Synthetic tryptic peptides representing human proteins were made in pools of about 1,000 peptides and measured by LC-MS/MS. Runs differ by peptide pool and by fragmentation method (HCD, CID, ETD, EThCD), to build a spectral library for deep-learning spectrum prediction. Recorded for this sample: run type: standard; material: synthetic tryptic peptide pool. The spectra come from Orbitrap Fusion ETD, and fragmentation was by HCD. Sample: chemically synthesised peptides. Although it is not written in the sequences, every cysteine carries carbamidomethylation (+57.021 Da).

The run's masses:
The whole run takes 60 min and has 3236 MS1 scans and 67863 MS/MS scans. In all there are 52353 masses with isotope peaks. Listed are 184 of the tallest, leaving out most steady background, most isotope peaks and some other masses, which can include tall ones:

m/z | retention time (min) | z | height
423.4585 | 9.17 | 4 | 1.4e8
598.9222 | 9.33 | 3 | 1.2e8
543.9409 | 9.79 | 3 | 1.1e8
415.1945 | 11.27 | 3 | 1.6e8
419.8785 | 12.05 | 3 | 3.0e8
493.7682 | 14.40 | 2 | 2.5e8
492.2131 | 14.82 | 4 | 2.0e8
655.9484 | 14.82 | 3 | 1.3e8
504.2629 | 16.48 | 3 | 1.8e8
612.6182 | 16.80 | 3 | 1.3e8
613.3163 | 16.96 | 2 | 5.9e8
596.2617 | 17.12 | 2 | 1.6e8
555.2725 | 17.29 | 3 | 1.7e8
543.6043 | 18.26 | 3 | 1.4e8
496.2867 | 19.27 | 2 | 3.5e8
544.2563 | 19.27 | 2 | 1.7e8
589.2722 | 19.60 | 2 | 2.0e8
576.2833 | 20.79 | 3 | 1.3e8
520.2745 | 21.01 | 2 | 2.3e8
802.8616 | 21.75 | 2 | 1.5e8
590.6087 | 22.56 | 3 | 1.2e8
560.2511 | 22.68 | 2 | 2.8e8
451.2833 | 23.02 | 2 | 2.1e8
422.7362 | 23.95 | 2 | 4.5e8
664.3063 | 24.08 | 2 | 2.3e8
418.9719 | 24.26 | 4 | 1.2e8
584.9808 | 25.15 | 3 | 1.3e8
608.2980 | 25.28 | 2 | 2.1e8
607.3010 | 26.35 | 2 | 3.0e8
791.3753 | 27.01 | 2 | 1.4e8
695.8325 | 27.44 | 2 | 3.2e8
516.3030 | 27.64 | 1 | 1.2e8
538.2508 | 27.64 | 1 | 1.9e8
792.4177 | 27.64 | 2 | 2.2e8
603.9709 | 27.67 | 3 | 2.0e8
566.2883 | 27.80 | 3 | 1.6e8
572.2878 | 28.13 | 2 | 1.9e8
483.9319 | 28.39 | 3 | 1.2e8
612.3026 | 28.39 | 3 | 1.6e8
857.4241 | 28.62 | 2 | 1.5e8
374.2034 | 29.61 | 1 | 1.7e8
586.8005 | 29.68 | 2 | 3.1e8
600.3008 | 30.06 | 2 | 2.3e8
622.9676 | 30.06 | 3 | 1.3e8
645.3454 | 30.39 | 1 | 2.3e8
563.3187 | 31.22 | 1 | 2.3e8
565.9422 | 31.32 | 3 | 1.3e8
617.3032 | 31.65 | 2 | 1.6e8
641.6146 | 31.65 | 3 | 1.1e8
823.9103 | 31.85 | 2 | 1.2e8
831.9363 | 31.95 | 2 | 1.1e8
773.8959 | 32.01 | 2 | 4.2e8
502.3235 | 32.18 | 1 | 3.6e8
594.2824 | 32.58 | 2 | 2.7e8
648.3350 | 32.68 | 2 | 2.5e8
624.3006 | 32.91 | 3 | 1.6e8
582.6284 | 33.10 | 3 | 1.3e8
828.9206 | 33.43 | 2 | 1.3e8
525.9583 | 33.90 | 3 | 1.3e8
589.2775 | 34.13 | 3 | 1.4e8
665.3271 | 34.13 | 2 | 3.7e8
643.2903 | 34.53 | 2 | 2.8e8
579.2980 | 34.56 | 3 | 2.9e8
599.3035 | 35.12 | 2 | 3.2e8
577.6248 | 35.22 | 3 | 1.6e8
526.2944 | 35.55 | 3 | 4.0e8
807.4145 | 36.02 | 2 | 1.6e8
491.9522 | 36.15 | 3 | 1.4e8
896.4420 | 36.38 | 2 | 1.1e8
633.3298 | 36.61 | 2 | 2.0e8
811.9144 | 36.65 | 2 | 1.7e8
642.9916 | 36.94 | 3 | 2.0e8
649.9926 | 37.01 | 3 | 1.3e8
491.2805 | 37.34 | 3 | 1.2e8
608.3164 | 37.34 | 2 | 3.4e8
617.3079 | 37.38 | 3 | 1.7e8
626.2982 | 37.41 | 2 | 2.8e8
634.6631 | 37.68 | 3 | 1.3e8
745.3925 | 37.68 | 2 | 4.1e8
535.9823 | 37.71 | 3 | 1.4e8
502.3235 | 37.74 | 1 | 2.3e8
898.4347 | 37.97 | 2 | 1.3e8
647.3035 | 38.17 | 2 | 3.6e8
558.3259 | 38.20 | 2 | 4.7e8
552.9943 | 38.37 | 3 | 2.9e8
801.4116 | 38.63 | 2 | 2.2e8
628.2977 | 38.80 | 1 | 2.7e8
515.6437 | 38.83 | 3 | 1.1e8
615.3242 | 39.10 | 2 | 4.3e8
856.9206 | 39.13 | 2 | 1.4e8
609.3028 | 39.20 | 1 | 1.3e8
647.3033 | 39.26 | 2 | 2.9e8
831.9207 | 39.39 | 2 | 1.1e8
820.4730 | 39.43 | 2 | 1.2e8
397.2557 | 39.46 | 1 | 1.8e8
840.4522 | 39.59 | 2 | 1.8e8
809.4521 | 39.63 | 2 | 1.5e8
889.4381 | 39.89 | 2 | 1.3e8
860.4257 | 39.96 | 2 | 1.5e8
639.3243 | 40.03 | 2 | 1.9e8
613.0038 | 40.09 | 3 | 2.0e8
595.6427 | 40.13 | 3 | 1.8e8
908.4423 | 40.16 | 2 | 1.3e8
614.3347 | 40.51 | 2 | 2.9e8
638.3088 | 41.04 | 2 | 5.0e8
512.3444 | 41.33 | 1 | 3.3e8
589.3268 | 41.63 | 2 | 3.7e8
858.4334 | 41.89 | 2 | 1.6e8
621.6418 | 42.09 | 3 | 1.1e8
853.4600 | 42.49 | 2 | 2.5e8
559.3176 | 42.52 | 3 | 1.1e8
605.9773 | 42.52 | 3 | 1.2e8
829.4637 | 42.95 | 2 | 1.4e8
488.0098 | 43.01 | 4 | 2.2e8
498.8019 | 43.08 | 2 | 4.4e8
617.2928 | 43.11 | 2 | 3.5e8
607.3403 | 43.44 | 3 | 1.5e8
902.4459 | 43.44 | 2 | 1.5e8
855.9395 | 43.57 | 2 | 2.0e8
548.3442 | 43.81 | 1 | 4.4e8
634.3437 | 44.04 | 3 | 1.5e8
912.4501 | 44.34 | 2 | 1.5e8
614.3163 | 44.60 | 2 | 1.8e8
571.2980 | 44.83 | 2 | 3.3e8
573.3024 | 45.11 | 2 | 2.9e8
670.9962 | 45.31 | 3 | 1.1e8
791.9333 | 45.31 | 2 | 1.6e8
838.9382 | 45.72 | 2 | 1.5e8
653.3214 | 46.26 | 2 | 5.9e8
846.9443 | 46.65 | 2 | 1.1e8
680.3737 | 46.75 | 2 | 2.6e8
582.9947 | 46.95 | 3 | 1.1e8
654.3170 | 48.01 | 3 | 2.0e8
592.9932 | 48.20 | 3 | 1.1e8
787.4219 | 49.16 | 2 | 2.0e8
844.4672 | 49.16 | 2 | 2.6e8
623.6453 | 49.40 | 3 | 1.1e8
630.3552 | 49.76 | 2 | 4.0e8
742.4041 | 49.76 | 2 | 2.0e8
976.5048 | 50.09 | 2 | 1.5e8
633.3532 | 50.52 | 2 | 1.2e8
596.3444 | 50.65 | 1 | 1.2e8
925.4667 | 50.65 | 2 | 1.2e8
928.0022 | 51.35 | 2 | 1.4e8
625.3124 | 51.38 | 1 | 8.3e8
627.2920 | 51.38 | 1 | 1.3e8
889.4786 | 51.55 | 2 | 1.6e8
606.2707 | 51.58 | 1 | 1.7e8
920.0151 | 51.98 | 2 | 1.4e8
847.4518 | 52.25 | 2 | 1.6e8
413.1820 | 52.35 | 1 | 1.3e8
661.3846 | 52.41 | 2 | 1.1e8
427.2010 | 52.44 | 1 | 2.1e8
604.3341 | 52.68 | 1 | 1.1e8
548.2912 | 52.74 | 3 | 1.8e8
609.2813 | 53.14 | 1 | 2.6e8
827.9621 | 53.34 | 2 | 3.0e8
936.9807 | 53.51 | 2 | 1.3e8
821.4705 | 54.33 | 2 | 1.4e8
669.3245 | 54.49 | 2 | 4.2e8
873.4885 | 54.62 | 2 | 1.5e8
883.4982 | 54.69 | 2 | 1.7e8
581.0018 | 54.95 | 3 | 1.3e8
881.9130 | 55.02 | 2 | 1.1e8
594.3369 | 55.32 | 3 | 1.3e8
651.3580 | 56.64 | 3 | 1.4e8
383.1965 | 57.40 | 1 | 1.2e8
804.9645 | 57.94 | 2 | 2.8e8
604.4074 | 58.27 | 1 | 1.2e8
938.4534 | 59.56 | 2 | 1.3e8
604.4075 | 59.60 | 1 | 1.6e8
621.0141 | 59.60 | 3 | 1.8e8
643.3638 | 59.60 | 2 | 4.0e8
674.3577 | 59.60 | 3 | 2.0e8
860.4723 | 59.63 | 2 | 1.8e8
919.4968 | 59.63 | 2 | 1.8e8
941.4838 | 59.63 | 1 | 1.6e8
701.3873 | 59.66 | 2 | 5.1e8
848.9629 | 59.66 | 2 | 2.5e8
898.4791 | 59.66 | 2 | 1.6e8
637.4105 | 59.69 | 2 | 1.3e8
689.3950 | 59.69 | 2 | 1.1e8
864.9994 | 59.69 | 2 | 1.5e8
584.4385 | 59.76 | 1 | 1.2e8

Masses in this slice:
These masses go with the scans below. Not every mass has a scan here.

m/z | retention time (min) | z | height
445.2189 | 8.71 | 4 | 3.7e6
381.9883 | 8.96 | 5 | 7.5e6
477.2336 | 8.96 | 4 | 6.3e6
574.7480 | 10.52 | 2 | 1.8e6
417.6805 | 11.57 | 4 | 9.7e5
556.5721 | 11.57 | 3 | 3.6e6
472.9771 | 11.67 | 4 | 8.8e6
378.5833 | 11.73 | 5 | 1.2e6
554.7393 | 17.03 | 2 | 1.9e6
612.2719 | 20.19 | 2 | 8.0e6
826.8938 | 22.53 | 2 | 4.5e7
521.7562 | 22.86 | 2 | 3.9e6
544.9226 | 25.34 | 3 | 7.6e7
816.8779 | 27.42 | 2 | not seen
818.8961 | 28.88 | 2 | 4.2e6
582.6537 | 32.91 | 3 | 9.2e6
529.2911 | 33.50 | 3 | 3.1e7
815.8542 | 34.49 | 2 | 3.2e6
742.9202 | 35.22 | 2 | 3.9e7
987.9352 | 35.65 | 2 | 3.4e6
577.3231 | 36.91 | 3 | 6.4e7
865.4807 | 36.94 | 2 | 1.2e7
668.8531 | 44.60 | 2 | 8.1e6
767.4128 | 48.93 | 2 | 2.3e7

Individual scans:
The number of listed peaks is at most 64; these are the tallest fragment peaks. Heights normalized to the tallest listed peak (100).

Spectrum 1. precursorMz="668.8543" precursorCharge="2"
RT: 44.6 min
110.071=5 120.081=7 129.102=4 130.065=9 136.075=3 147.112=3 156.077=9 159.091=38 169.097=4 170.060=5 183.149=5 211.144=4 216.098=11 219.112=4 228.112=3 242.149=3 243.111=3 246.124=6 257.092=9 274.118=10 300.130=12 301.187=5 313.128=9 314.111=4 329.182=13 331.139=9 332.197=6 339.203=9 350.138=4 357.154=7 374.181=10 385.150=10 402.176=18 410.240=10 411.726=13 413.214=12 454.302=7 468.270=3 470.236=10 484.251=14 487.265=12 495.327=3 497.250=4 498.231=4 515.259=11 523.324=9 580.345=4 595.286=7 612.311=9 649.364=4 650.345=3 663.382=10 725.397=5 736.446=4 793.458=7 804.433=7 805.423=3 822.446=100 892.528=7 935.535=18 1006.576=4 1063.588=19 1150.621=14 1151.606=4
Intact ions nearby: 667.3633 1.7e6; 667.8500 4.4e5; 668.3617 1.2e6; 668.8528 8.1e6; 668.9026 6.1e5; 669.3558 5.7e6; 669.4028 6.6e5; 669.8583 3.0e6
Likeliest peptide: WSGALPLQALGSH
How sure: firm
Runners-up: n/a
Peak identities:
110.071,H immonium
156.077,y1
159.091,W immonium
183.149,internal LP-CO
211.144,internal LP
216.098,internal SGA
242.149,internal LQ
243.111,y2
246.124,a2
274.118,b2
300.130,y3
313.128,b3-H2O
329.182,internal SGAL
331.139,b3
339.203,internal PLQ
374.181,a4
402.176,b4
410.240,internal PLQA
411.726,y8++
413.214,y4
468.270,y9++
484.251,y5
487.265,a5
497.250,b5-H2O
515.259,b5
523.324,internal PLQAL
580.345,internal PLQALG
595.286,y6-NH3
612.311,b6
725.397,b7
804.433,y8-H2O
805.423,y8-NH3
822.446,y8
935.535,y9
1006.576,y10
1063.588,y11
1150.621,y12
1151.606,y12 isotope

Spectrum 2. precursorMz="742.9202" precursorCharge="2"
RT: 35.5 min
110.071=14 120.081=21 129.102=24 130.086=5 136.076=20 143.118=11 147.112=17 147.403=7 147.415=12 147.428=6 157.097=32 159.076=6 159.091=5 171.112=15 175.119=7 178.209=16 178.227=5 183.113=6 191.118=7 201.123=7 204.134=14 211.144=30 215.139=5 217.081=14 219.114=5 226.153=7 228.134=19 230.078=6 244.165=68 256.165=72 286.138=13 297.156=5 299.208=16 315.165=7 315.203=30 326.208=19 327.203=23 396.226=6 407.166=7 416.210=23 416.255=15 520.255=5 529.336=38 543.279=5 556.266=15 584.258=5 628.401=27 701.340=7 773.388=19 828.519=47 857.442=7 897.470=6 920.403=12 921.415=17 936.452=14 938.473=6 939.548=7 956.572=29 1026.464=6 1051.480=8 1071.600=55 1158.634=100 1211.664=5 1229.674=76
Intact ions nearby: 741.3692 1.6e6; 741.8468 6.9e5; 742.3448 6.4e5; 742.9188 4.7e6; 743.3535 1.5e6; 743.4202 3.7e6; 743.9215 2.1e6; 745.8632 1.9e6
Likeliest peptide: VGVASDQSLVLTAPK
How sure: firm
Runners-up: n/a
Peak identities:
129.102,a2
130.086,y1-NH3
143.118,internal VA-CO
147.112,y1
157.097,b2
159.076,internal AS
171.112,internal VA
183.113,internal SL-H2O
201.123,internal SL
215.139,internal LT
226.153,y2-H2O
228.134,internal GVA
244.165,y2
256.165,b3
299.208,a4
315.165,internal GVAS
315.203,y3
327.203,b4
396.226,b5-H2O
416.255,y4
529.336,y5
628.401,y6
828.519,y8
857.442,b9
939.548,y9-NH3
956.572,y9
1071.600,y10
1158.634,y11
1211.664,y12-H2O
1229.674,y12

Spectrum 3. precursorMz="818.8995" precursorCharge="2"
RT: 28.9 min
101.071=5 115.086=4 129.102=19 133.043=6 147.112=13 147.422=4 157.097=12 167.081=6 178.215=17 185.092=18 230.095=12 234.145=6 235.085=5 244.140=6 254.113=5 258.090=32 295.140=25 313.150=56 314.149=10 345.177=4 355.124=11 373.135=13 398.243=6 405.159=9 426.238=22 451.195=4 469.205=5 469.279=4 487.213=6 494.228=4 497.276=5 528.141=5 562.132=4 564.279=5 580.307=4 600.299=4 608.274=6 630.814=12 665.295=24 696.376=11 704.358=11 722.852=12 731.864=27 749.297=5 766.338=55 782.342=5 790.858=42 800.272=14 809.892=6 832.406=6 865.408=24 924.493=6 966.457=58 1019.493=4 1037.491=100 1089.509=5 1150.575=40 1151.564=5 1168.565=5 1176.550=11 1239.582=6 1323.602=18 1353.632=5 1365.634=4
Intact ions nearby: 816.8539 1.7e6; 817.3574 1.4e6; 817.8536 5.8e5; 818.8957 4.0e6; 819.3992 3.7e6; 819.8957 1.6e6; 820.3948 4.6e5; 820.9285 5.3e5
Likeliest peptide: SSPSQIATVTGNMESK
How sure: firm
Runners-up: n/a
Peak identities:
101.071,Q immonium
129.102,y1-H2O
147.112,y1
157.097,internal SP-CO
167.081,internal SP-H2O
185.092,internal SP
234.145,y2
254.113,b3-H2O
295.140,internal PSQ-H2O
313.150,internal PSQ
314.149,internal PSQ isotope
345.177,y3-H2O
426.238,internal PSQI
469.205,b5-H2O
487.213,b5
494.228,y4
497.276,internal PSQIA
600.299,b6
608.274,y5
630.814,y12-H2O++
665.295,y6
722.852,y14-H2O++
731.864,y14++
766.338,y7
809.892,parent-H2O++
865.408,y8
966.457,y9
1037.491,y10
1150.575,y11
1151.564,y11 isotope

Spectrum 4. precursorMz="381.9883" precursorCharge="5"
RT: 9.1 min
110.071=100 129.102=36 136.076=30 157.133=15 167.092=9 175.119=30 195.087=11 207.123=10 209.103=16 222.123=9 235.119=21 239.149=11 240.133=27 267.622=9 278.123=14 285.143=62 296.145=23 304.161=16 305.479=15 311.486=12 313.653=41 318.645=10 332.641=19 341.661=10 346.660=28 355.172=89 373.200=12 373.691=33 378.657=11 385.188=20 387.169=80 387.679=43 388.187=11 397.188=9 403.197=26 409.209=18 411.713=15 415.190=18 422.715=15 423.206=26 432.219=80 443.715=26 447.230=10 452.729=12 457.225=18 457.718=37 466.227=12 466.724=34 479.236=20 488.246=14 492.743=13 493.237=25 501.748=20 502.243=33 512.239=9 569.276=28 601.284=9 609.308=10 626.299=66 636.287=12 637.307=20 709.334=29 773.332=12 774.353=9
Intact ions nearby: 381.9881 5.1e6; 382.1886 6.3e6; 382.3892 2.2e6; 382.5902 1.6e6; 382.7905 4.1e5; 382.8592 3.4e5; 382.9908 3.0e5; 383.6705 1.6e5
Likeliest peptide: QKYPHHASAIM(ox)GHQER
How sure: firm
Runners-up: n/a
Peak identities:
110.071,H immonium
136.076,Y immonium
167.092,internal GH-CO
175.119,y1
195.087,internal GH
207.123,internal PH-CO
209.103,internal HA
235.119,internal PH
239.149,b2-H2O
240.133,b2-NH3
285.143,y4++
296.145,y7+++
304.161,y2
313.653,y5++
355.172,y6-CH4SO++
378.657,y6-NH3++
387.169,y6++
403.197,b3-NH3
411.713,y7-CH4SO++
415.190,y3-NH3
422.715,b7-H2O++
423.206,b7-NH3++
432.219,y3
443.715,y7++
447.230,y8-CH4SO++
466.227,b8-H2O++
466.724,b8-NH3++
479.236,y8++
501.748,b9-H2O++
502.243,b9-NH3++
569.276,y4
601.284,internal PHHASA
626.299,y5
637.307,b5-NH3
709.334,y6-CH4SO
773.332,y6

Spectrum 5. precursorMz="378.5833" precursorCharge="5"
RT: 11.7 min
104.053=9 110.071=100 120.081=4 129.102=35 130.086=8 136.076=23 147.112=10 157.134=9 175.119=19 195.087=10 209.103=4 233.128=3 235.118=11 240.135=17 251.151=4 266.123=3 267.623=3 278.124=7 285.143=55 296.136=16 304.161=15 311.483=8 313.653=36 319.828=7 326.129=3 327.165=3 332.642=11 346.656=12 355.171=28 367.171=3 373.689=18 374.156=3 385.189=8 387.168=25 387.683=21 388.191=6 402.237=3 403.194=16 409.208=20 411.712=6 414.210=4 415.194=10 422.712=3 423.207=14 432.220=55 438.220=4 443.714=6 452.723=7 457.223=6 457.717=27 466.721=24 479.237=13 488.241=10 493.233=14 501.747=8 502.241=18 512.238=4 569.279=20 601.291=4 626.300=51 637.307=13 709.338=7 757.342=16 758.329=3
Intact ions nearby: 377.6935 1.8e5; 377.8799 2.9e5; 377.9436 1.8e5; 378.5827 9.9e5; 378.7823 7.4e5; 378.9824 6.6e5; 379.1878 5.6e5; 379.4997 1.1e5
Against scan 4, this peptide measures about 17.03 Da lighter. Shared peaks include scan 4's y3, y4, y4++, y5, y5++, y6++, y7++ and y8++.
Likeliest peptide: (pyro)-QKYPHHASAIM(ox)GHQER
How sure: firm
Runners-up: n/a
Peak identities:
104.053,M immonium
110.071,H immonium
136.076,Y immonium
175.119,y1
195.087,internal GH
209.103,internal HA
235.118,internal PH
240.135,b2
266.123,internal HQ
278.124,internal HAS-H2O
285.143,y4++
296.136,internal HAS
304.161,y2
311.483,b8+++
313.653,y5++
319.828,y8+++
355.171,y6-CH4SO++
367.171,internal HASA
385.189,b3-H2O
387.168,y6++
387.683,b6++
388.191,b6++ isotope
403.194,b3
411.712,y7-CH4SO++
414.210,y3-H2O
415.194,y3-NH3
423.207,b7++
432.220,y3
443.714,y7++
457.717,b8-H2O++
466.721,b8++
479.237,y8++
493.233,b9-H2O++
502.241,b9++
569.279,y4
601.291,internal PHHASA
626.300,y5
637.307,b5
709.338,y6-CH4SO
757.342,b6-NH3

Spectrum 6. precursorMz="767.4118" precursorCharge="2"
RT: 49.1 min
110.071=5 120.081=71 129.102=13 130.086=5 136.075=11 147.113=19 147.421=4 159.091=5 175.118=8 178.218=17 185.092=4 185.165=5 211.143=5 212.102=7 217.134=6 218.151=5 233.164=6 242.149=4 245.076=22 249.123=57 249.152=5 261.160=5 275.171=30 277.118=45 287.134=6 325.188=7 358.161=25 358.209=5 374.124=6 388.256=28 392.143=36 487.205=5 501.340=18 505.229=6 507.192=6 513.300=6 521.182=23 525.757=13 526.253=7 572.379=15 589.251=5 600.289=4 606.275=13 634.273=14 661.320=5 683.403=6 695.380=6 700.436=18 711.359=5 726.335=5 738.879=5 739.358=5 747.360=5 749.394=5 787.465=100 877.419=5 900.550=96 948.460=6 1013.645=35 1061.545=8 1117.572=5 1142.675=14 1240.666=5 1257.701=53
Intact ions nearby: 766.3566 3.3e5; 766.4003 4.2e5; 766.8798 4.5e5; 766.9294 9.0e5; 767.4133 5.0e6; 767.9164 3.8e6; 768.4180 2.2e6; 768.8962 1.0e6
Likeliest peptide: FEDELLSQALLGAK
How sure: firm
Runners-up: n/a
Peak identities:
120.081,F immonium
129.102,y1-H2O
130.086,y1-NH3
147.113,y1
218.151,y2
242.149,internal LGA
245.076,internal ED
249.123,a2
275.171,y3
277.118,b2
287.134,internal SQA
358.161,internal DEL
374.124,internal EDE
388.256,y4
392.143,b3
487.205,internal EDEL
501.340,y5
521.182,b4
572.379,y6
606.275,a5
634.273,b5
683.403,y7-NH3
700.436,y7
747.360,b6
787.465,y8
900.550,y9
1013.645,y10
1142.675,y11
1240.666,y12-NH3
1257.701,y12

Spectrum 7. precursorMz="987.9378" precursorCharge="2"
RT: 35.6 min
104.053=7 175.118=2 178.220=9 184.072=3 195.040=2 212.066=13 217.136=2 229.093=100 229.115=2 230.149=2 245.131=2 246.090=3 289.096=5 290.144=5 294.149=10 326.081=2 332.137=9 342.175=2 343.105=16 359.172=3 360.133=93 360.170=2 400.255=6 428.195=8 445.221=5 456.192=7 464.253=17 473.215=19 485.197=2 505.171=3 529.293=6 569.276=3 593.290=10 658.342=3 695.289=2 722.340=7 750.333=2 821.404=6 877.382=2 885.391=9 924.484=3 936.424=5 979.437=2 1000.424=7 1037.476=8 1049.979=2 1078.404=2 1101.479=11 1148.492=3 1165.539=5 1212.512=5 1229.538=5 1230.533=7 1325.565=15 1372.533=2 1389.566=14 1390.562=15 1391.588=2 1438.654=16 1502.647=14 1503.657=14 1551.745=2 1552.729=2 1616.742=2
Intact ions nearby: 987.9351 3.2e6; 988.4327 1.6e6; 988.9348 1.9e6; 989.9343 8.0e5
Likeliest peptide: NNMILCQTDYEEGLM(ox)K
How sure: firm
Runners-up: n/a
Peak identities:
104.053,M immonium
212.066,b2-NH3
217.136,internal MI-CO
229.093,b2
230.149,y2-CH4SO
245.131,internal MI
246.090,internal NM
289.096,internal CQ
294.149,y2
332.137,a3
343.105,b3-NH3
359.172,internal NMI
360.133,b3
400.255,y4-CH4SO
445.221,a4
456.192,b4-NH3
464.253,y4
473.215,b4
505.171,internal CQTD
529.293,y5-CH4SO
569.276,b5-NH3
593.290,y5
658.342,y6-CH4SO
695.289,y11++
722.340,y6
821.404,y7-CH4SO
885.391,y7
936.424,y8-CH4SO
979.437,parent-NH3++
1000.424,y8
1037.476,y9-CH4SO
1101.479,y9
1165.539,y10-CH4SO
1212.512,y10-NH3
1229.538,y10
1230.533,y10 isotope
1325.565,y11-CH4SO
1372.533,y11-NH3
1389.566,y11
1390.562,y11 isotope
1391.588,y11 2nd isotope
1438.654,y12-CH4SO
1502.647,y12
1503.657,y12 isotope
1551.745,y13-CH4SO
1552.729,y13-CH4SO isotope

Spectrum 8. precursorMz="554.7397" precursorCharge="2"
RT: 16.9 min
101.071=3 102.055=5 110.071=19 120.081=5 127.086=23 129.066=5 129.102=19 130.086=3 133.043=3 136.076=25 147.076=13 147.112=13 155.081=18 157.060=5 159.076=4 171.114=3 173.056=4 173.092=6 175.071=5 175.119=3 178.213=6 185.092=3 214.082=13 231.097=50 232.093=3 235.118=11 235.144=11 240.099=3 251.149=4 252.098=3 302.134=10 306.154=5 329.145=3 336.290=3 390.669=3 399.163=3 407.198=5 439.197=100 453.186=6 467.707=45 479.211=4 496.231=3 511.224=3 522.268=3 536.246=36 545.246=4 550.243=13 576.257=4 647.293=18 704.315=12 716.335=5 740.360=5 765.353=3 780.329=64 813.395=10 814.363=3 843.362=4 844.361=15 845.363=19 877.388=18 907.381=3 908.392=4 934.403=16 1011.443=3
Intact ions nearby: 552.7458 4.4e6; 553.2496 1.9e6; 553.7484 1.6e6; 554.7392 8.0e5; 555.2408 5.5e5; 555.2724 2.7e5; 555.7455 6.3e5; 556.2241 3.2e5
Likeliest peptide: SSGPPM(ox)PHAPD
How sure: fair
Runners-up: SSGPSSGRMDQ (speculative)
More than one peptide fits the precursor and some of the fragments.
Peak identities for the leading candidate:
110.071,H immonium
127.086,internal GP-CO
147.076,a2
155.081,internal GP
157.060,b2-H2O
175.071,b2
214.082,b3-H2O
231.097,y2
232.093,b3
235.118,internal PH
302.134,y3
306.154,internal PHA
329.145,b4
390.669,y7++
399.163,internal GPPM(ox)
439.197,y4
453.186,internal M(ox)PHA
467.707,y9++
479.211,b10-H2O++
511.224,y10++
536.246,y5
550.243,internal PM(ox)PHA
576.257,internal PPM(ox)PH
647.293,internal PPM(ox)PHA
716.335,y7-CH4SO
780.329,y7
813.395,y8-CH4SO
877.388,y8
934.403,y9

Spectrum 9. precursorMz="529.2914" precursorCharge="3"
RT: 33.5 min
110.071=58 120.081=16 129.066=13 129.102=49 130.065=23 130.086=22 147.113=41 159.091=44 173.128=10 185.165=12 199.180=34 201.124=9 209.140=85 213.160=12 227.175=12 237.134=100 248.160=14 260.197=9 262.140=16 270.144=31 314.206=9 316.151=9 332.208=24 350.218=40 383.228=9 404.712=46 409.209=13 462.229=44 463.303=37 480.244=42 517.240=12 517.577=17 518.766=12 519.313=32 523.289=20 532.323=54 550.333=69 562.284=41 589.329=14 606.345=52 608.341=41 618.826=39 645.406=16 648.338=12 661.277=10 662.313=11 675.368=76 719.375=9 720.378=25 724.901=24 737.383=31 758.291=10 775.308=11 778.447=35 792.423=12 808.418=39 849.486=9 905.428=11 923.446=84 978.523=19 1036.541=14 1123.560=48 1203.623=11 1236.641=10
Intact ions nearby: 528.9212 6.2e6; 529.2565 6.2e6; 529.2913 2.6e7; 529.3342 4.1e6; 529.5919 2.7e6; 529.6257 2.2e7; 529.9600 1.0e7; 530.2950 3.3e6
Likeliest peptide: HVIISIDAEKAFDK
How sure: firm
Runners-up: n/a
Peak identities:
110.071,H immonium
120.081,F immonium
129.102,y1-H2O
130.086,y1-NH3
147.113,y1
173.128,internal IS-CO
185.165,internal VI-CO
199.180,internal II-CO
201.124,internal IS
209.140,a2
213.160,internal VI
227.175,internal II
237.134,b2
262.140,y2
314.206,internal IIS
316.151,internal SID
350.218,b3
404.712,y7++
409.209,y3
462.229,y8++
463.303,b4
480.244,y4
518.766,y9++
523.289,parent-H2O+++
532.323,b5-H2O
550.333,b5
562.284,y10++
589.329,b11++
608.341,y5
618.826,y11++
645.406,b6-H2O
675.368,y12++
719.375,y6-H2O
720.378,b13++
724.901,y13++
737.383,y6
778.447,b7
808.418,y7
849.486,b8
905.428,y8-H2O
923.446,y8
978.523,b9
1123.560,y10
1236.641,y11

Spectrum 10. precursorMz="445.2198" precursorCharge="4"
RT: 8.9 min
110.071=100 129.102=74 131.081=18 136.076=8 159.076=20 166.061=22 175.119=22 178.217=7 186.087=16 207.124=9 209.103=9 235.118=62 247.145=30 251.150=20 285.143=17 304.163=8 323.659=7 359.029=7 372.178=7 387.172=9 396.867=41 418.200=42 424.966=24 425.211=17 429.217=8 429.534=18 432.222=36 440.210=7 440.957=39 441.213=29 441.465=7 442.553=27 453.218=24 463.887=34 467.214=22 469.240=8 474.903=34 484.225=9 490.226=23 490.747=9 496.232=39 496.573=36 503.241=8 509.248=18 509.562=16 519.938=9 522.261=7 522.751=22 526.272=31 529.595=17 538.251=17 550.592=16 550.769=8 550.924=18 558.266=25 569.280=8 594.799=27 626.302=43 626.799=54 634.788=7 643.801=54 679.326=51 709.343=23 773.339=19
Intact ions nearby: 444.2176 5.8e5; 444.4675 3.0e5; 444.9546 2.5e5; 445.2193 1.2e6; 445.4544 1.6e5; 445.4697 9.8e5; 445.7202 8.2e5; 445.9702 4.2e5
Against scan 4, this peptide measures about 128.06 Da lighter. Shared peaks include scan 4's y1, y2, y3, y4, y4++, y5, y6 and y6++.
Likeliest peptide: KYPHHASAIM(ox)GHQER
How sure: firm
Runners-up: n/a
Peak identities:
110.071,H immonium
131.081,internal AS-CO
136.076,Y immonium
159.076,internal AS
175.119,y1
207.124,internal PH-CO
209.103,internal HA
235.118,internal PH
285.143,y4++
304.163,y2
323.659,b5-NH3++
372.178,internal PHH
387.172,y6++
418.200,y11+++
429.217,parent-CH4SO++++
432.222,y3
440.957,parent-NH3++++
441.213,parent-NH3++++ isotope
441.465,parent-NH3++++ 2nd isotope
463.887,y12+++
490.747,y9-CH4SO++
496.232,y13+++
496.573,y13+++ isotope
509.248,b4-NH3
522.751,y9++
526.272,b4
550.592,y14+++
550.924,y14+++ isotope
558.266,y10++
569.280,y4
594.799,y11-CH4SO++
626.302,y5
626.799,y11++
709.343,y6-CH4SO
773.339,y6

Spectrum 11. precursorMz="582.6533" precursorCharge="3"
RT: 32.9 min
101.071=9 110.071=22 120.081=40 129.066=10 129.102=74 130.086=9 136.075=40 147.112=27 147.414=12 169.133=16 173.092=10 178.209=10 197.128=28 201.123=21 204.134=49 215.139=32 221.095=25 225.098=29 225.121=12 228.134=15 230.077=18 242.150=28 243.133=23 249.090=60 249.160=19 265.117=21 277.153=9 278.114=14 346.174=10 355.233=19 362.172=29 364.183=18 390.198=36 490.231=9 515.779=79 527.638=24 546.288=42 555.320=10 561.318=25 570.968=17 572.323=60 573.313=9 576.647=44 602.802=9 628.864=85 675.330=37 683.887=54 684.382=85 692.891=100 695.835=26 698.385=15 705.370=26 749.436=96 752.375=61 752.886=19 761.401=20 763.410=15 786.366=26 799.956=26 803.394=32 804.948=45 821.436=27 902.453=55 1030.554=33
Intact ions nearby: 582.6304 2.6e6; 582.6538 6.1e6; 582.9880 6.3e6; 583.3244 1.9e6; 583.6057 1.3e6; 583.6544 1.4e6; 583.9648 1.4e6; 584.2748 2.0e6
Likeliest peptide: M(ox)TLQLIKVQEGVGEGK
How sure: firm
Runners-up: n/a
Peak identities:
101.071,Q immonium
129.102,y1-H2O
130.086,y1-NH3
147.112,y1
197.128,internal TL-H2O
204.134,y2
215.139,internal TL
221.095,a2
228.134,internal VQ
242.150,internal LQ
249.090,b2
355.233,internal LQL
362.172,b3
390.198,y4
490.231,b4
515.779,y10++
546.288,y6
561.318,parent-CH4SO+++
572.323,y11++
576.647,parent-H2O+++
628.864,y12++
675.330,y7
683.887,y13-H2O++
684.382,y13-NH3++
692.891,y13++
698.385,b6-H2O
749.436,y14++
786.366,y8-NH3
799.956,y15++
803.394,y8
902.453,y9
1030.554,y10

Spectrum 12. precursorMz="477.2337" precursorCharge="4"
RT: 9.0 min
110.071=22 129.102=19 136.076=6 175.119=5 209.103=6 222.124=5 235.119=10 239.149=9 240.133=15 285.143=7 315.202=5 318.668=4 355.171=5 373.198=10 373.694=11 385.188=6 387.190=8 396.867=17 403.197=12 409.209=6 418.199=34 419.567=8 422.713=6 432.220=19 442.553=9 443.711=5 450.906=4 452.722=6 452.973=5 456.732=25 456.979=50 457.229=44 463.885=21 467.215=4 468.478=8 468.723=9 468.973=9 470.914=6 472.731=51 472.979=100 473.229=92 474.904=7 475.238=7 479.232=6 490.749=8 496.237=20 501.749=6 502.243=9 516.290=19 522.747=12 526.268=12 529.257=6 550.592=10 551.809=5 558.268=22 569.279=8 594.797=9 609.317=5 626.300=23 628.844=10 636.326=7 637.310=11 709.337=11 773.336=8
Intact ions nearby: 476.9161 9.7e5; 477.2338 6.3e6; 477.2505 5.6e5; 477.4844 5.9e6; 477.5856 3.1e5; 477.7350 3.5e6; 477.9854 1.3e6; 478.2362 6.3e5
The same neutral mass as scan 4, at another charge and at about the same time. The peaks in common include that scan's y1, y3, y4, y4++, y5, y6, y7++ and y8++.
Likeliest peptide: QKYPHHASAIM(ox)GHQER
How sure: firm
Runners-up: n/a
Peak identities:
110.071,H immonium
136.076,Y immonium
175.119,y1
209.103,internal HA
235.119,internal PH
239.149,b2-H2O
240.133,b2-NH3
285.143,y4++
318.668,b5-H2O++
403.197,b3-NH3
418.199,y11+++
422.713,b7-H2O++
432.220,y3
443.711,y7++
463.885,y12+++
472.731,parent-H2O++++
472.979,parent-NH3++++
473.229,parent-NH3++++ isotope
475.238,b8++
479.232,y8++
490.749,y9-CH4SO++
496.237,y13+++
501.749,b9-H2O++
502.243,b9-NH3++
522.747,y9++
526.268,y10-CH4SO++
550.592,y14+++
558.268,y10++
569.279,y4
626.300,y5
636.326,b5-H2O
637.310,b5-NH3
709.337,y6-CH4SO
773.336,y6

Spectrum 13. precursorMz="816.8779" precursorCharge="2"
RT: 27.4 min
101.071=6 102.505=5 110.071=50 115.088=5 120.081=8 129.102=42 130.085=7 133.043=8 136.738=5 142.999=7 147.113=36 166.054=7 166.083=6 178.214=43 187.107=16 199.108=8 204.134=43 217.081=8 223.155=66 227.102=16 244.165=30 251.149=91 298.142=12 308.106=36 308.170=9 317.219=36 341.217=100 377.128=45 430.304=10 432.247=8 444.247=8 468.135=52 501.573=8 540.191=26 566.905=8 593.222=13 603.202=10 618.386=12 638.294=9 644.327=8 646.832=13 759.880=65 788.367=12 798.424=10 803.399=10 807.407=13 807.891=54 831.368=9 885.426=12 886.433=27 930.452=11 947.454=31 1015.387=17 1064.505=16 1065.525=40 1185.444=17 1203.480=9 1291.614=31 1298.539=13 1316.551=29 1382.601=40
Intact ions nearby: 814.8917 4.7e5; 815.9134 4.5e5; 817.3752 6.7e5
Likeliest peptide: LGHCTDTDDTSLLGK
How sure: good
Runners-up: LHGCTDTDDTSLLGK (speculative)
Two adjacent residues could be the other way round.
Peak identities for the leading candidate:
110.071,H immonium
129.102,y1-H2O
130.085,y1-NH3
133.043,C(cam) immonium
147.113,y1
187.107,y2-NH3
204.134,y2
308.170,b3
317.219,y3
430.304,y4
593.222,b11-H2O++
618.386,y6
807.891,parent-H2O++
1015.387,b9
1064.505,y10
1185.444,b11-H2O
1203.480,b11
1298.539,b12-H2O
1316.551,b12

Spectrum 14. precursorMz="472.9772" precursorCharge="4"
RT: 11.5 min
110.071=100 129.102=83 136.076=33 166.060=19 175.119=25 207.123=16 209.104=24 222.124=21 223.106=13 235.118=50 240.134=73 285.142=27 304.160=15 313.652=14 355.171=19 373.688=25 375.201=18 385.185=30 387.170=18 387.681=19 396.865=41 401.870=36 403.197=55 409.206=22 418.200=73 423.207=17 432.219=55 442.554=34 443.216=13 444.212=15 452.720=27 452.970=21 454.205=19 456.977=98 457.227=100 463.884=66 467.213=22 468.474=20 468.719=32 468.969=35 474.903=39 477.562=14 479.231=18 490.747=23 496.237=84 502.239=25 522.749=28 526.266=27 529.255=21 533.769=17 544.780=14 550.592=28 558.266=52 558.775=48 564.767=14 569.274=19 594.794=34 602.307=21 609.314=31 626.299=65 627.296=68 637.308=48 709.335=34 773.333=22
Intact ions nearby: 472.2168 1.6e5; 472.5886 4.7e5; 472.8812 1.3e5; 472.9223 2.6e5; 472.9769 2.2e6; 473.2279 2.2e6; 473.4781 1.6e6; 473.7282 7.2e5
Same neutral mass as scan 5, in a different charge state and at about the same time. The peaks in common include that scan's y2, y3, y4, y4++, y5, y5++, y6++ and y8++.
Likeliest peptide: (pyro)-QKYPHHASAIM(ox)GHQER
How sure: firm
Runners-up: n/a
Peak identities:
110.071,H immonium
136.076,Y immonium
175.119,y1
207.123,internal PH-CO
209.104,internal HA
222.124,b2-H2O
223.106,b2-NH3
235.118,internal PH
240.134,b2
285.142,y4++
304.160,y2
313.652,y5++
355.171,y6-CH4SO++
375.201,a3
385.185,b3-H2O
387.170,y6++
403.197,b3
418.200,y11+++
423.207,b7++
432.219,y3
443.216,internal PHHA
456.977,parent-CH4SO++++
457.227,parent-CH4SO++++ isotope
463.884,y12+++
468.474,parent-H2O++++
468.719,parent-NH3++++
468.969,parent-NH3++++ isotope
479.231,y8++
490.747,y9-CH4SO++
496.237,y13+++
502.239,b9++
522.749,y9++
526.266,y10-CH4SO++
550.592,y14+++
558.266,y10++
558.775,y10++ isotope
569.274,y4
609.314,a5
626.299,y5
637.308,b5
709.335,y6-CH4SO
773.333,y6

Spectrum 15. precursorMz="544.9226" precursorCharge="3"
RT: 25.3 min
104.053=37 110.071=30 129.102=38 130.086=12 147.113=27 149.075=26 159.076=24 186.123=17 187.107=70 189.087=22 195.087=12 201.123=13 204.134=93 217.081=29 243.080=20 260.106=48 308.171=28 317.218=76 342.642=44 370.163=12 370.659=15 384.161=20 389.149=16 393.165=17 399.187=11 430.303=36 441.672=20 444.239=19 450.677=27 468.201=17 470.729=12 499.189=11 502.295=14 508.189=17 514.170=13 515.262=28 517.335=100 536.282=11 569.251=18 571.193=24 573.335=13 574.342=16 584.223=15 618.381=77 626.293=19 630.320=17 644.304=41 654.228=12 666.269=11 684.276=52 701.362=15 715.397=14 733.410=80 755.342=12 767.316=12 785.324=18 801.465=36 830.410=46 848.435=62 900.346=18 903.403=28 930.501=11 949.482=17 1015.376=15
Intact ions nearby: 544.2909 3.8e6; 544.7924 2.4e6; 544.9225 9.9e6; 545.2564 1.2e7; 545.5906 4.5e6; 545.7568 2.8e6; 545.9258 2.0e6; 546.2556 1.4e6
Same neutral mass as scan 13, at another charge, but 2 min earlier. Recurring here: that scan's b3, b9, y1, y2, y3, y4 and y6.
Likeliest peptide: LGHCTDTDDTSLLGK
How sure: firm
Runners-up: n/a
Peak identities:
110.071,H immonium
129.102,y1-H2O
130.086,y1-NH3
147.113,y1
186.123,y2-H2O
187.107,y2-NH3
189.087,internal TS
195.087,internal GH
201.123,internal SL
204.134,y2
217.081,internal TD
308.171,b3
317.218,y3
342.642,b6++
384.161,b7-H2O++
393.165,b7++
430.303,y4
441.672,b8-H2O++
450.677,b8++
468.201,b4
499.189,b9-H2O++
508.189,b9++
514.170,internal HCTD
517.335,y5
569.251,b5
618.381,y6
666.269,b6-H2O
684.276,b6
715.397,y7-H2O
733.410,y7
767.316,b7-H2O
785.324,b7
848.435,y8
900.346,b8
949.482,y9
1015.376,b9

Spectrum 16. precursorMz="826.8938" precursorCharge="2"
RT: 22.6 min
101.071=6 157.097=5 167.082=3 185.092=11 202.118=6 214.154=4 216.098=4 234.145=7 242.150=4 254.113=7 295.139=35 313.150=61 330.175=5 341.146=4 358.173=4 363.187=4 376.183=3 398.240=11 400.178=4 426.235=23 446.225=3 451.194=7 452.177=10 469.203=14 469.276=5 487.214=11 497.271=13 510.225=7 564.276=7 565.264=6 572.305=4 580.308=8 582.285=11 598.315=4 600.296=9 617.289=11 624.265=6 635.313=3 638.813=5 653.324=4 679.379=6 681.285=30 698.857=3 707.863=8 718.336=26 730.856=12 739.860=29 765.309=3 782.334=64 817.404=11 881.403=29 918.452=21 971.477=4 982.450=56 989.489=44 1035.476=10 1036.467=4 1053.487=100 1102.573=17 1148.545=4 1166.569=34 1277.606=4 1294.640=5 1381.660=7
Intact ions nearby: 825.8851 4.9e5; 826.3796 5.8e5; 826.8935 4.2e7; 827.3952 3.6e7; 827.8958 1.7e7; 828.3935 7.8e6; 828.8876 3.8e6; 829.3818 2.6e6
Compared with scan 3, the neutral mass is about 15.99 Da heavier. The peaks in common include that scan's b5, b6 and y2. Moved by the same mass: that scan's y4 to 510.225, y5 to 624.265, y6 to 681.285, y7 to 782.334, y8 to 881.403.
Likeliest peptide: SSPSQIATVTGNM(ox)ESK
How sure: firm
Runners-up: n/a
Peak identities:
101.071,Q immonium
157.097,internal SP-CO
167.082,internal SP-H2O
185.092,internal SP
214.154,internal QI-CO
216.098,internal SQ
234.145,y2
242.150,internal QI
254.113,b3-H2O
295.139,internal PSQ-H2O
313.150,internal PSQ
341.146,b4-H2O
363.187,y3
400.178,internal SPSQ
426.235,internal PSQI
446.225,y4-CH4SO
469.203,b5-H2O
487.214,b5
497.271,internal PSQIA
510.225,y4
572.305,a6
582.285,b6-H2O
598.315,internal PSQIAT
600.296,b6
617.289,y6-CH4SO
624.265,y5
638.813,y12-H2O++
653.324,b7-H2O
681.285,y6
707.863,y14-CH4SO++
718.336,y7-CH4SO
730.856,y14-H2O++
739.860,y14++
765.309,y7-NH3
782.334,y7
817.404,y8-CH4SO
881.403,y8
918.452,y9-CH4SO
982.450,y9
989.489,y10-CH4SO
1035.476,y10-H2O
1036.467,y10-NH3
1053.487,y10
1102.573,y11-CH4SO
1166.569,y11
1277.606,y12-NH3
1294.640,y12
1381.660,y13

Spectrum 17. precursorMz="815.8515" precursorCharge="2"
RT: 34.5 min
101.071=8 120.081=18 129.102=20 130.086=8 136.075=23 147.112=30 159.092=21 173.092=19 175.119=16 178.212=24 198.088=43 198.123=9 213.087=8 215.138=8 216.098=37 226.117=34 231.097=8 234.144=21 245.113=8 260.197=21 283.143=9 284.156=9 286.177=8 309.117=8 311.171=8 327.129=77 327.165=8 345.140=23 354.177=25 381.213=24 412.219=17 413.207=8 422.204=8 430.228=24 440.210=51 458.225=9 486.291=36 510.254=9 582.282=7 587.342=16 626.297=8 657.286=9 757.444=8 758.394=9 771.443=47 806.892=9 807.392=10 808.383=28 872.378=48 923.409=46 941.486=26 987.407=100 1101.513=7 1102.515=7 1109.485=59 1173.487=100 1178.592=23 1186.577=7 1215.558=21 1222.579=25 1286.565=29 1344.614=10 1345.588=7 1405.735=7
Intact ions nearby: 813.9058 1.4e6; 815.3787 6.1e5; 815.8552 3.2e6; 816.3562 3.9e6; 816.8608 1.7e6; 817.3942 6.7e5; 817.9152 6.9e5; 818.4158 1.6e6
Likeliest peptide: EQSLWDSQM(ox)EFSK
How sure: good
Runners-up: n/a
Peak identities:
101.071,Q immonium
120.081,F immonium
129.102,y1-H2O
130.086,y1-NH3
147.112,y1
159.092,W immonium
198.088,internal QS-H2O
216.098,internal QS
234.144,y2
327.129,b3-H2O
345.140,b3
381.213,y3
430.228,a4
440.210,b4-H2O
458.225,b4
510.254,y4
626.297,b5-H2O
657.286,y5
808.383,y7-CH4SO
872.378,y7
923.409,y8-CH4SO
987.407,y8
1109.485,y9-CH4SO
1173.487,y9
1222.579,y10-CH4SO
1286.565,y10

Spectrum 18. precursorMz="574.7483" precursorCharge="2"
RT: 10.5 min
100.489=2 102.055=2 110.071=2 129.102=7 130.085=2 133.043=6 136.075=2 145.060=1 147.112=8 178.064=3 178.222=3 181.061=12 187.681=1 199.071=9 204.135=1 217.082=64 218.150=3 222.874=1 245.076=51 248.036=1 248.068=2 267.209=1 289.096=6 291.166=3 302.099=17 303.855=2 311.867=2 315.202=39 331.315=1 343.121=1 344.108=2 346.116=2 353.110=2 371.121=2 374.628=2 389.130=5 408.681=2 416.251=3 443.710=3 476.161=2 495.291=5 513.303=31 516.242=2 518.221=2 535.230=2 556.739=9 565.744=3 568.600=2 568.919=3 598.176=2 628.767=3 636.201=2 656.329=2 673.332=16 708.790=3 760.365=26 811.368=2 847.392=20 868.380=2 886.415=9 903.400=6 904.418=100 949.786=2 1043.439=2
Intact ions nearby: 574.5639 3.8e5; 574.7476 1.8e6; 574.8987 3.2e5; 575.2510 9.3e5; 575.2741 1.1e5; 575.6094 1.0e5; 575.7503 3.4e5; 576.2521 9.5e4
Likeliest peptide: DEGSSCPTPAK
How sure: firm
Runners-up: n/a
Peak identities:
102.055,E immonium
129.102,y1-H2O
130.085,y1-NH3
133.043,C(cam) immonium
145.060,internal GS
147.112,y1
217.082,a2
218.150,y2
245.076,b2
248.068,internal SC
302.099,b3
315.202,y3
371.121,b4-H2O
389.130,b4
416.251,y4
443.710,y9-H2O++
476.161,b5
495.291,y5-H2O
513.303,y5
565.744,parent-H2O++
673.332,y6
760.365,y7
847.392,y8
886.415,y9-H2O
904.418,y9

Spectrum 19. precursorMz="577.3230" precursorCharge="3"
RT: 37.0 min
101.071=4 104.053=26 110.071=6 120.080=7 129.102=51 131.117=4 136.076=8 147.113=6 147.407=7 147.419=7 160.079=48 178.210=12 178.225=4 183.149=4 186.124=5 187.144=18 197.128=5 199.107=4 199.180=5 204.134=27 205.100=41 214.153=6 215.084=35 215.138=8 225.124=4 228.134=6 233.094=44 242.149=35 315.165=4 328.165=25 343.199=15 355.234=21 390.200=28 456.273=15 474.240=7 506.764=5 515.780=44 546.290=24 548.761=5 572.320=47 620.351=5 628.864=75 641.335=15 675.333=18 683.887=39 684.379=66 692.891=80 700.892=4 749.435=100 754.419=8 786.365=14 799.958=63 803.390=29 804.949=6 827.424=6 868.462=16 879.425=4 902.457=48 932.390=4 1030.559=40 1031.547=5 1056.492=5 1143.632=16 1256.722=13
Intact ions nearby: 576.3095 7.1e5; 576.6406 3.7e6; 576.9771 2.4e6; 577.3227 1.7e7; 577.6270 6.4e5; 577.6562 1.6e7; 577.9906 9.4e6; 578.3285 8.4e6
Compared with scan 11, the neutral mass is about 15.99 Da lighter. Recurring here: scan 11's y9, y10, y10++, y11++, y12++, y13++, y14++ and y15++. Shifted by that mass: scan 11's b2 to 233.094, b4 to 474.240.
Likeliest peptide: MTLQLIKVQEGVGEGK
How sure: firm
Runners-up: n/a
Peak identities:
101.071,Q immonium
104.053,M immonium
129.102,y1-H2O
147.113,y1
186.124,y2-H2O
187.144,internal TL-CO
197.128,internal TL-H2O
204.134,y2
205.100,a2
214.153,internal LQ-CO
215.084,b2-H2O
215.138,internal TL
228.134,internal VQ
233.094,b2
242.149,internal LQ
315.165,y3-H2O
328.165,b3-H2O
343.199,internal TLQ
355.234,internal LQL
390.200,y4
474.240,b4
515.780,y10++
546.290,y6
572.320,y11++
620.351,y12-NH3++
628.864,y12++
675.333,y7
683.887,y13-H2O++
684.379,y13-NH3++
692.891,y13++
749.435,y14++
786.365,y8-NH3
799.958,y15++
803.390,y8
902.457,y9
1030.559,y10
1031.547,y10 isotope
1143.632,y11
1256.722,y12

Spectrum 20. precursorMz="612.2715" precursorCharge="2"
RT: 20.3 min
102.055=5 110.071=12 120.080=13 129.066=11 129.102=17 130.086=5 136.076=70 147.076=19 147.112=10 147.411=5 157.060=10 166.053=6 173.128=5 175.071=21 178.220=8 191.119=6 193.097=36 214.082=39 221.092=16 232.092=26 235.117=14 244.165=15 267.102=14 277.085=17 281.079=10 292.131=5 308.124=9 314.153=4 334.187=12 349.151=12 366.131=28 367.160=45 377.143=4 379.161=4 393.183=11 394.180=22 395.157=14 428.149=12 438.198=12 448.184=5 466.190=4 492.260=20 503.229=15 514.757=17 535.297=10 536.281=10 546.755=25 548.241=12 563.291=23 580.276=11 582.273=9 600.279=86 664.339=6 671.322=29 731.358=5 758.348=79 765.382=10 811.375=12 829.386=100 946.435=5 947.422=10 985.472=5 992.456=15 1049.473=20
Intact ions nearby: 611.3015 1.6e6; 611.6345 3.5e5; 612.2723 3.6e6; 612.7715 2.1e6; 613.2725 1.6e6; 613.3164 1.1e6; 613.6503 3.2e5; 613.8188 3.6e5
Likeliest peptide: SSGYASAPHVTM(ox)
How sure: firm
Runners-up: n/a
Peak identities:
102.055,y1-CH4SO
110.071,H immonium
136.076,Y immonium
147.076,a2
157.060,b2-H2O
166.053,y1
175.071,b2
193.097,internal GY-CO
214.082,b3-H2O
221.092,internal GY
232.092,b3
235.117,internal PH
267.102,y2
292.131,internal GYA
308.124,internal SGY
334.187,internal PHV
367.160,a4
377.143,b4-H2O
379.161,internal SGYA
393.183,internal YASA
395.157,b4
438.198,a5
448.184,b5-H2O
466.190,b5
503.229,y4
536.281,y5-CH4SO
580.276,parent-CH4SO++
582.273,y5-H2O
600.279,y5
671.322,y6
758.348,y7
765.382,y8-CH4SO
811.375,y8-H2O
829.386,y8
985.472,y10-CH4SO
992.456,y9
1049.473,y10

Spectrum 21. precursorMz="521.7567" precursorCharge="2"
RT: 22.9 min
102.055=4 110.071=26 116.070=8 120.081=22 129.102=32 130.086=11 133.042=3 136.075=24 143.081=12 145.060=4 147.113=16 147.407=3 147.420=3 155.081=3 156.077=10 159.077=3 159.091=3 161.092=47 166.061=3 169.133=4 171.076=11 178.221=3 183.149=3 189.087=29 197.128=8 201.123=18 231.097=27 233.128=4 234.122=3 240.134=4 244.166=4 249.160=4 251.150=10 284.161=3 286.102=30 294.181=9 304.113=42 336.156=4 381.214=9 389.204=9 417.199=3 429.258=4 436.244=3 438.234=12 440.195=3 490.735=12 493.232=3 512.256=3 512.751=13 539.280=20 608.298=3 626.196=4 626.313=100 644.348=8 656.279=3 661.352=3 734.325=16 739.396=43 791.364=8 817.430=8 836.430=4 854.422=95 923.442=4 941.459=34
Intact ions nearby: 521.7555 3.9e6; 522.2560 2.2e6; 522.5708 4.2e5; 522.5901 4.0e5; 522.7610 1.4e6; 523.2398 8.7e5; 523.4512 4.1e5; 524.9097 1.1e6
Likeliest peptide: TSDISTGSFK
How sure: firm
Runners-up: n/a
Peak identities:
120.081,F immonium
129.102,y1-H2O
130.086,y1-NH3
145.060,internal GS
147.113,y1
159.077,internal TG
161.092,a2
171.076,b2-H2O
189.087,b2
201.123,internal IS
286.102,b3-H2O
294.181,y2
304.113,b3
381.214,y3
389.204,a4
417.199,b4
438.234,y4
512.751,parent-H2O++
539.280,y5
608.298,y6-H2O
626.313,y6
739.396,y7
854.422,y8
923.442,y9-H2O
941.459,y9

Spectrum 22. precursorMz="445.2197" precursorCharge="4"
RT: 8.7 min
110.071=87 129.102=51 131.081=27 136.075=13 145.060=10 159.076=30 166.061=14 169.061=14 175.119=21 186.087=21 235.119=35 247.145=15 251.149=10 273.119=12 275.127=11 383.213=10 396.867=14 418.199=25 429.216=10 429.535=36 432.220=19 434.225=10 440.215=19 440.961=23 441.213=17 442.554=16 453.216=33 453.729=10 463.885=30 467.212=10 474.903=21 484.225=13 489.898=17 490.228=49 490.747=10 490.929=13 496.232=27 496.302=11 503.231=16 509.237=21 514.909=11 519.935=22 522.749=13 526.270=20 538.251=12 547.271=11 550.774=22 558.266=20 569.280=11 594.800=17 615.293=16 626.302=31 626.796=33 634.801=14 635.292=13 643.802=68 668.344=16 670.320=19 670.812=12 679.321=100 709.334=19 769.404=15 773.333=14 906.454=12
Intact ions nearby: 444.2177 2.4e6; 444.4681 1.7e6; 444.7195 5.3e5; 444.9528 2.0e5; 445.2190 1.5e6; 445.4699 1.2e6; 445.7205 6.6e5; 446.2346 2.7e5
Same precursor as scan 10 and at about the same time. Shared peaks include scan 10's y5, y6, y9++, y10++, y11++, y11+++, y12+++ and y13+++.
Likeliest peptide: KYPHHASAIM(ox)GHQER
How sure: firm
Runners-up: n/a
Peak identities:
110.071,H immonium
136.075,Y immonium
175.119,y1
418.199,y11+++
429.216,parent-CH4SO++++
432.220,y3
440.961,parent-NH3++++
441.213,parent-NH3++++ isotope
463.885,y12+++
490.747,y9-CH4SO++
496.232,y13+++
522.749,y9++
526.270,b4
558.266,y10++
569.280,y4
594.800,y11-CH4SO++
626.302,y5
626.796,y11++
709.334,y6-CH4SO
773.333,y6

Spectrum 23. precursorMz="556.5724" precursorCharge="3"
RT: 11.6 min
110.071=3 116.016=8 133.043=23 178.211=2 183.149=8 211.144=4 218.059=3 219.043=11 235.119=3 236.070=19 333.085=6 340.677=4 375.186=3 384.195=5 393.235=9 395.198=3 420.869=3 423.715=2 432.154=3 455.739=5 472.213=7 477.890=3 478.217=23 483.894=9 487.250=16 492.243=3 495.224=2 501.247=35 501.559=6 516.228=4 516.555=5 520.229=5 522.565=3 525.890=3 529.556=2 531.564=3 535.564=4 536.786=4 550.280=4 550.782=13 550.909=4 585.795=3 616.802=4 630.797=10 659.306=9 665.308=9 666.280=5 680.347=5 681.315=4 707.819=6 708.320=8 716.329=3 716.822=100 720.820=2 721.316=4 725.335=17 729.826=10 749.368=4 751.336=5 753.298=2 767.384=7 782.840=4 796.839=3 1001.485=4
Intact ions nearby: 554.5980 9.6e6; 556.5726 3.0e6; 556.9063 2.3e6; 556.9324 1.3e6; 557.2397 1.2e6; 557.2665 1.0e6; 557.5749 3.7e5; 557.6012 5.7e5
Likeliest peptide: RVHTGESPHVCGDCG
How sure: firm
Runners-up: n/a
Peak identities:
110.071,H immonium
133.043,C(cam) immonium
218.059,y2-H2O
235.119,internal PH
236.070,y2
333.085,y3-H2O
340.677,b6++
375.186,b7-H2O++
384.195,b7++
393.235,b3
395.198,internal VHTG
423.715,b8-H2O++
432.154,internal VCGD
492.243,b9-H2O++
501.247,b9++
550.782,b10++
630.797,b11++
659.306,b12++
680.347,b6
707.819,b13-H2O++
708.320,b13-H2O++ isotope
716.822,b13++
749.368,b7-H2O
767.384,b7
796.839,b14++
1001.485,b9

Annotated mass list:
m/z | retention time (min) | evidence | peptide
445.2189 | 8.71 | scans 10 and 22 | KYPHHASAIM(ox)GHQER
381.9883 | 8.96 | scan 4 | QKYPHHASAIM(ox)GHQER
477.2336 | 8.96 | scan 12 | QKYPHHASAIM(ox)GHQER
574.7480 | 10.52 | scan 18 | DEGSSCPTPAK
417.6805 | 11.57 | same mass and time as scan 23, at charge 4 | RVHTGESPHVCGDCG
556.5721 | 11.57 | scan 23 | RVHTGESPHVCGDCG
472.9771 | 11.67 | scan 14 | (pyro)-QKYPHHASAIM(ox)GHQER
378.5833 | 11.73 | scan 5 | (pyro)-QKYPHHASAIM(ox)GHQER
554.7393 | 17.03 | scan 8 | SSGPPM(ox)PHAPD (uncertain)
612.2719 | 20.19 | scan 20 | SSGYASAPHVTM(ox)
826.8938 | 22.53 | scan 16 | SSPSQIATVTGNM(ox)ESK
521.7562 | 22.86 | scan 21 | TSDISTGSFK
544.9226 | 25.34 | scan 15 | LGHCTDTDDTSLLGK
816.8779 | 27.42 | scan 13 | LGHCTDTDDTSLLGK
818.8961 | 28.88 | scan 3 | SSPSQIATVTGNMESK
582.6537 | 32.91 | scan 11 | M(ox)TLQLIKVQEGVGEGK
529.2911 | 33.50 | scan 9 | HVIISIDAEKAFDK
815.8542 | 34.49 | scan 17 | EQSLWDSQM(ox)EFSK
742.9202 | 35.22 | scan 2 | VGVASDQSLVLTAPK
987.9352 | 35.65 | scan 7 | NNMILCQTDYEEGLM(ox)K
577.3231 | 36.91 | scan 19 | MTLQLIKVQEGVGEGK
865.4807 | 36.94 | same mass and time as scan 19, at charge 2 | MTLQLIKVQEGVGEGK
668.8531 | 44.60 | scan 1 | WSGALPLQALGSH
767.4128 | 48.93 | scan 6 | FEDELLSQALLGAK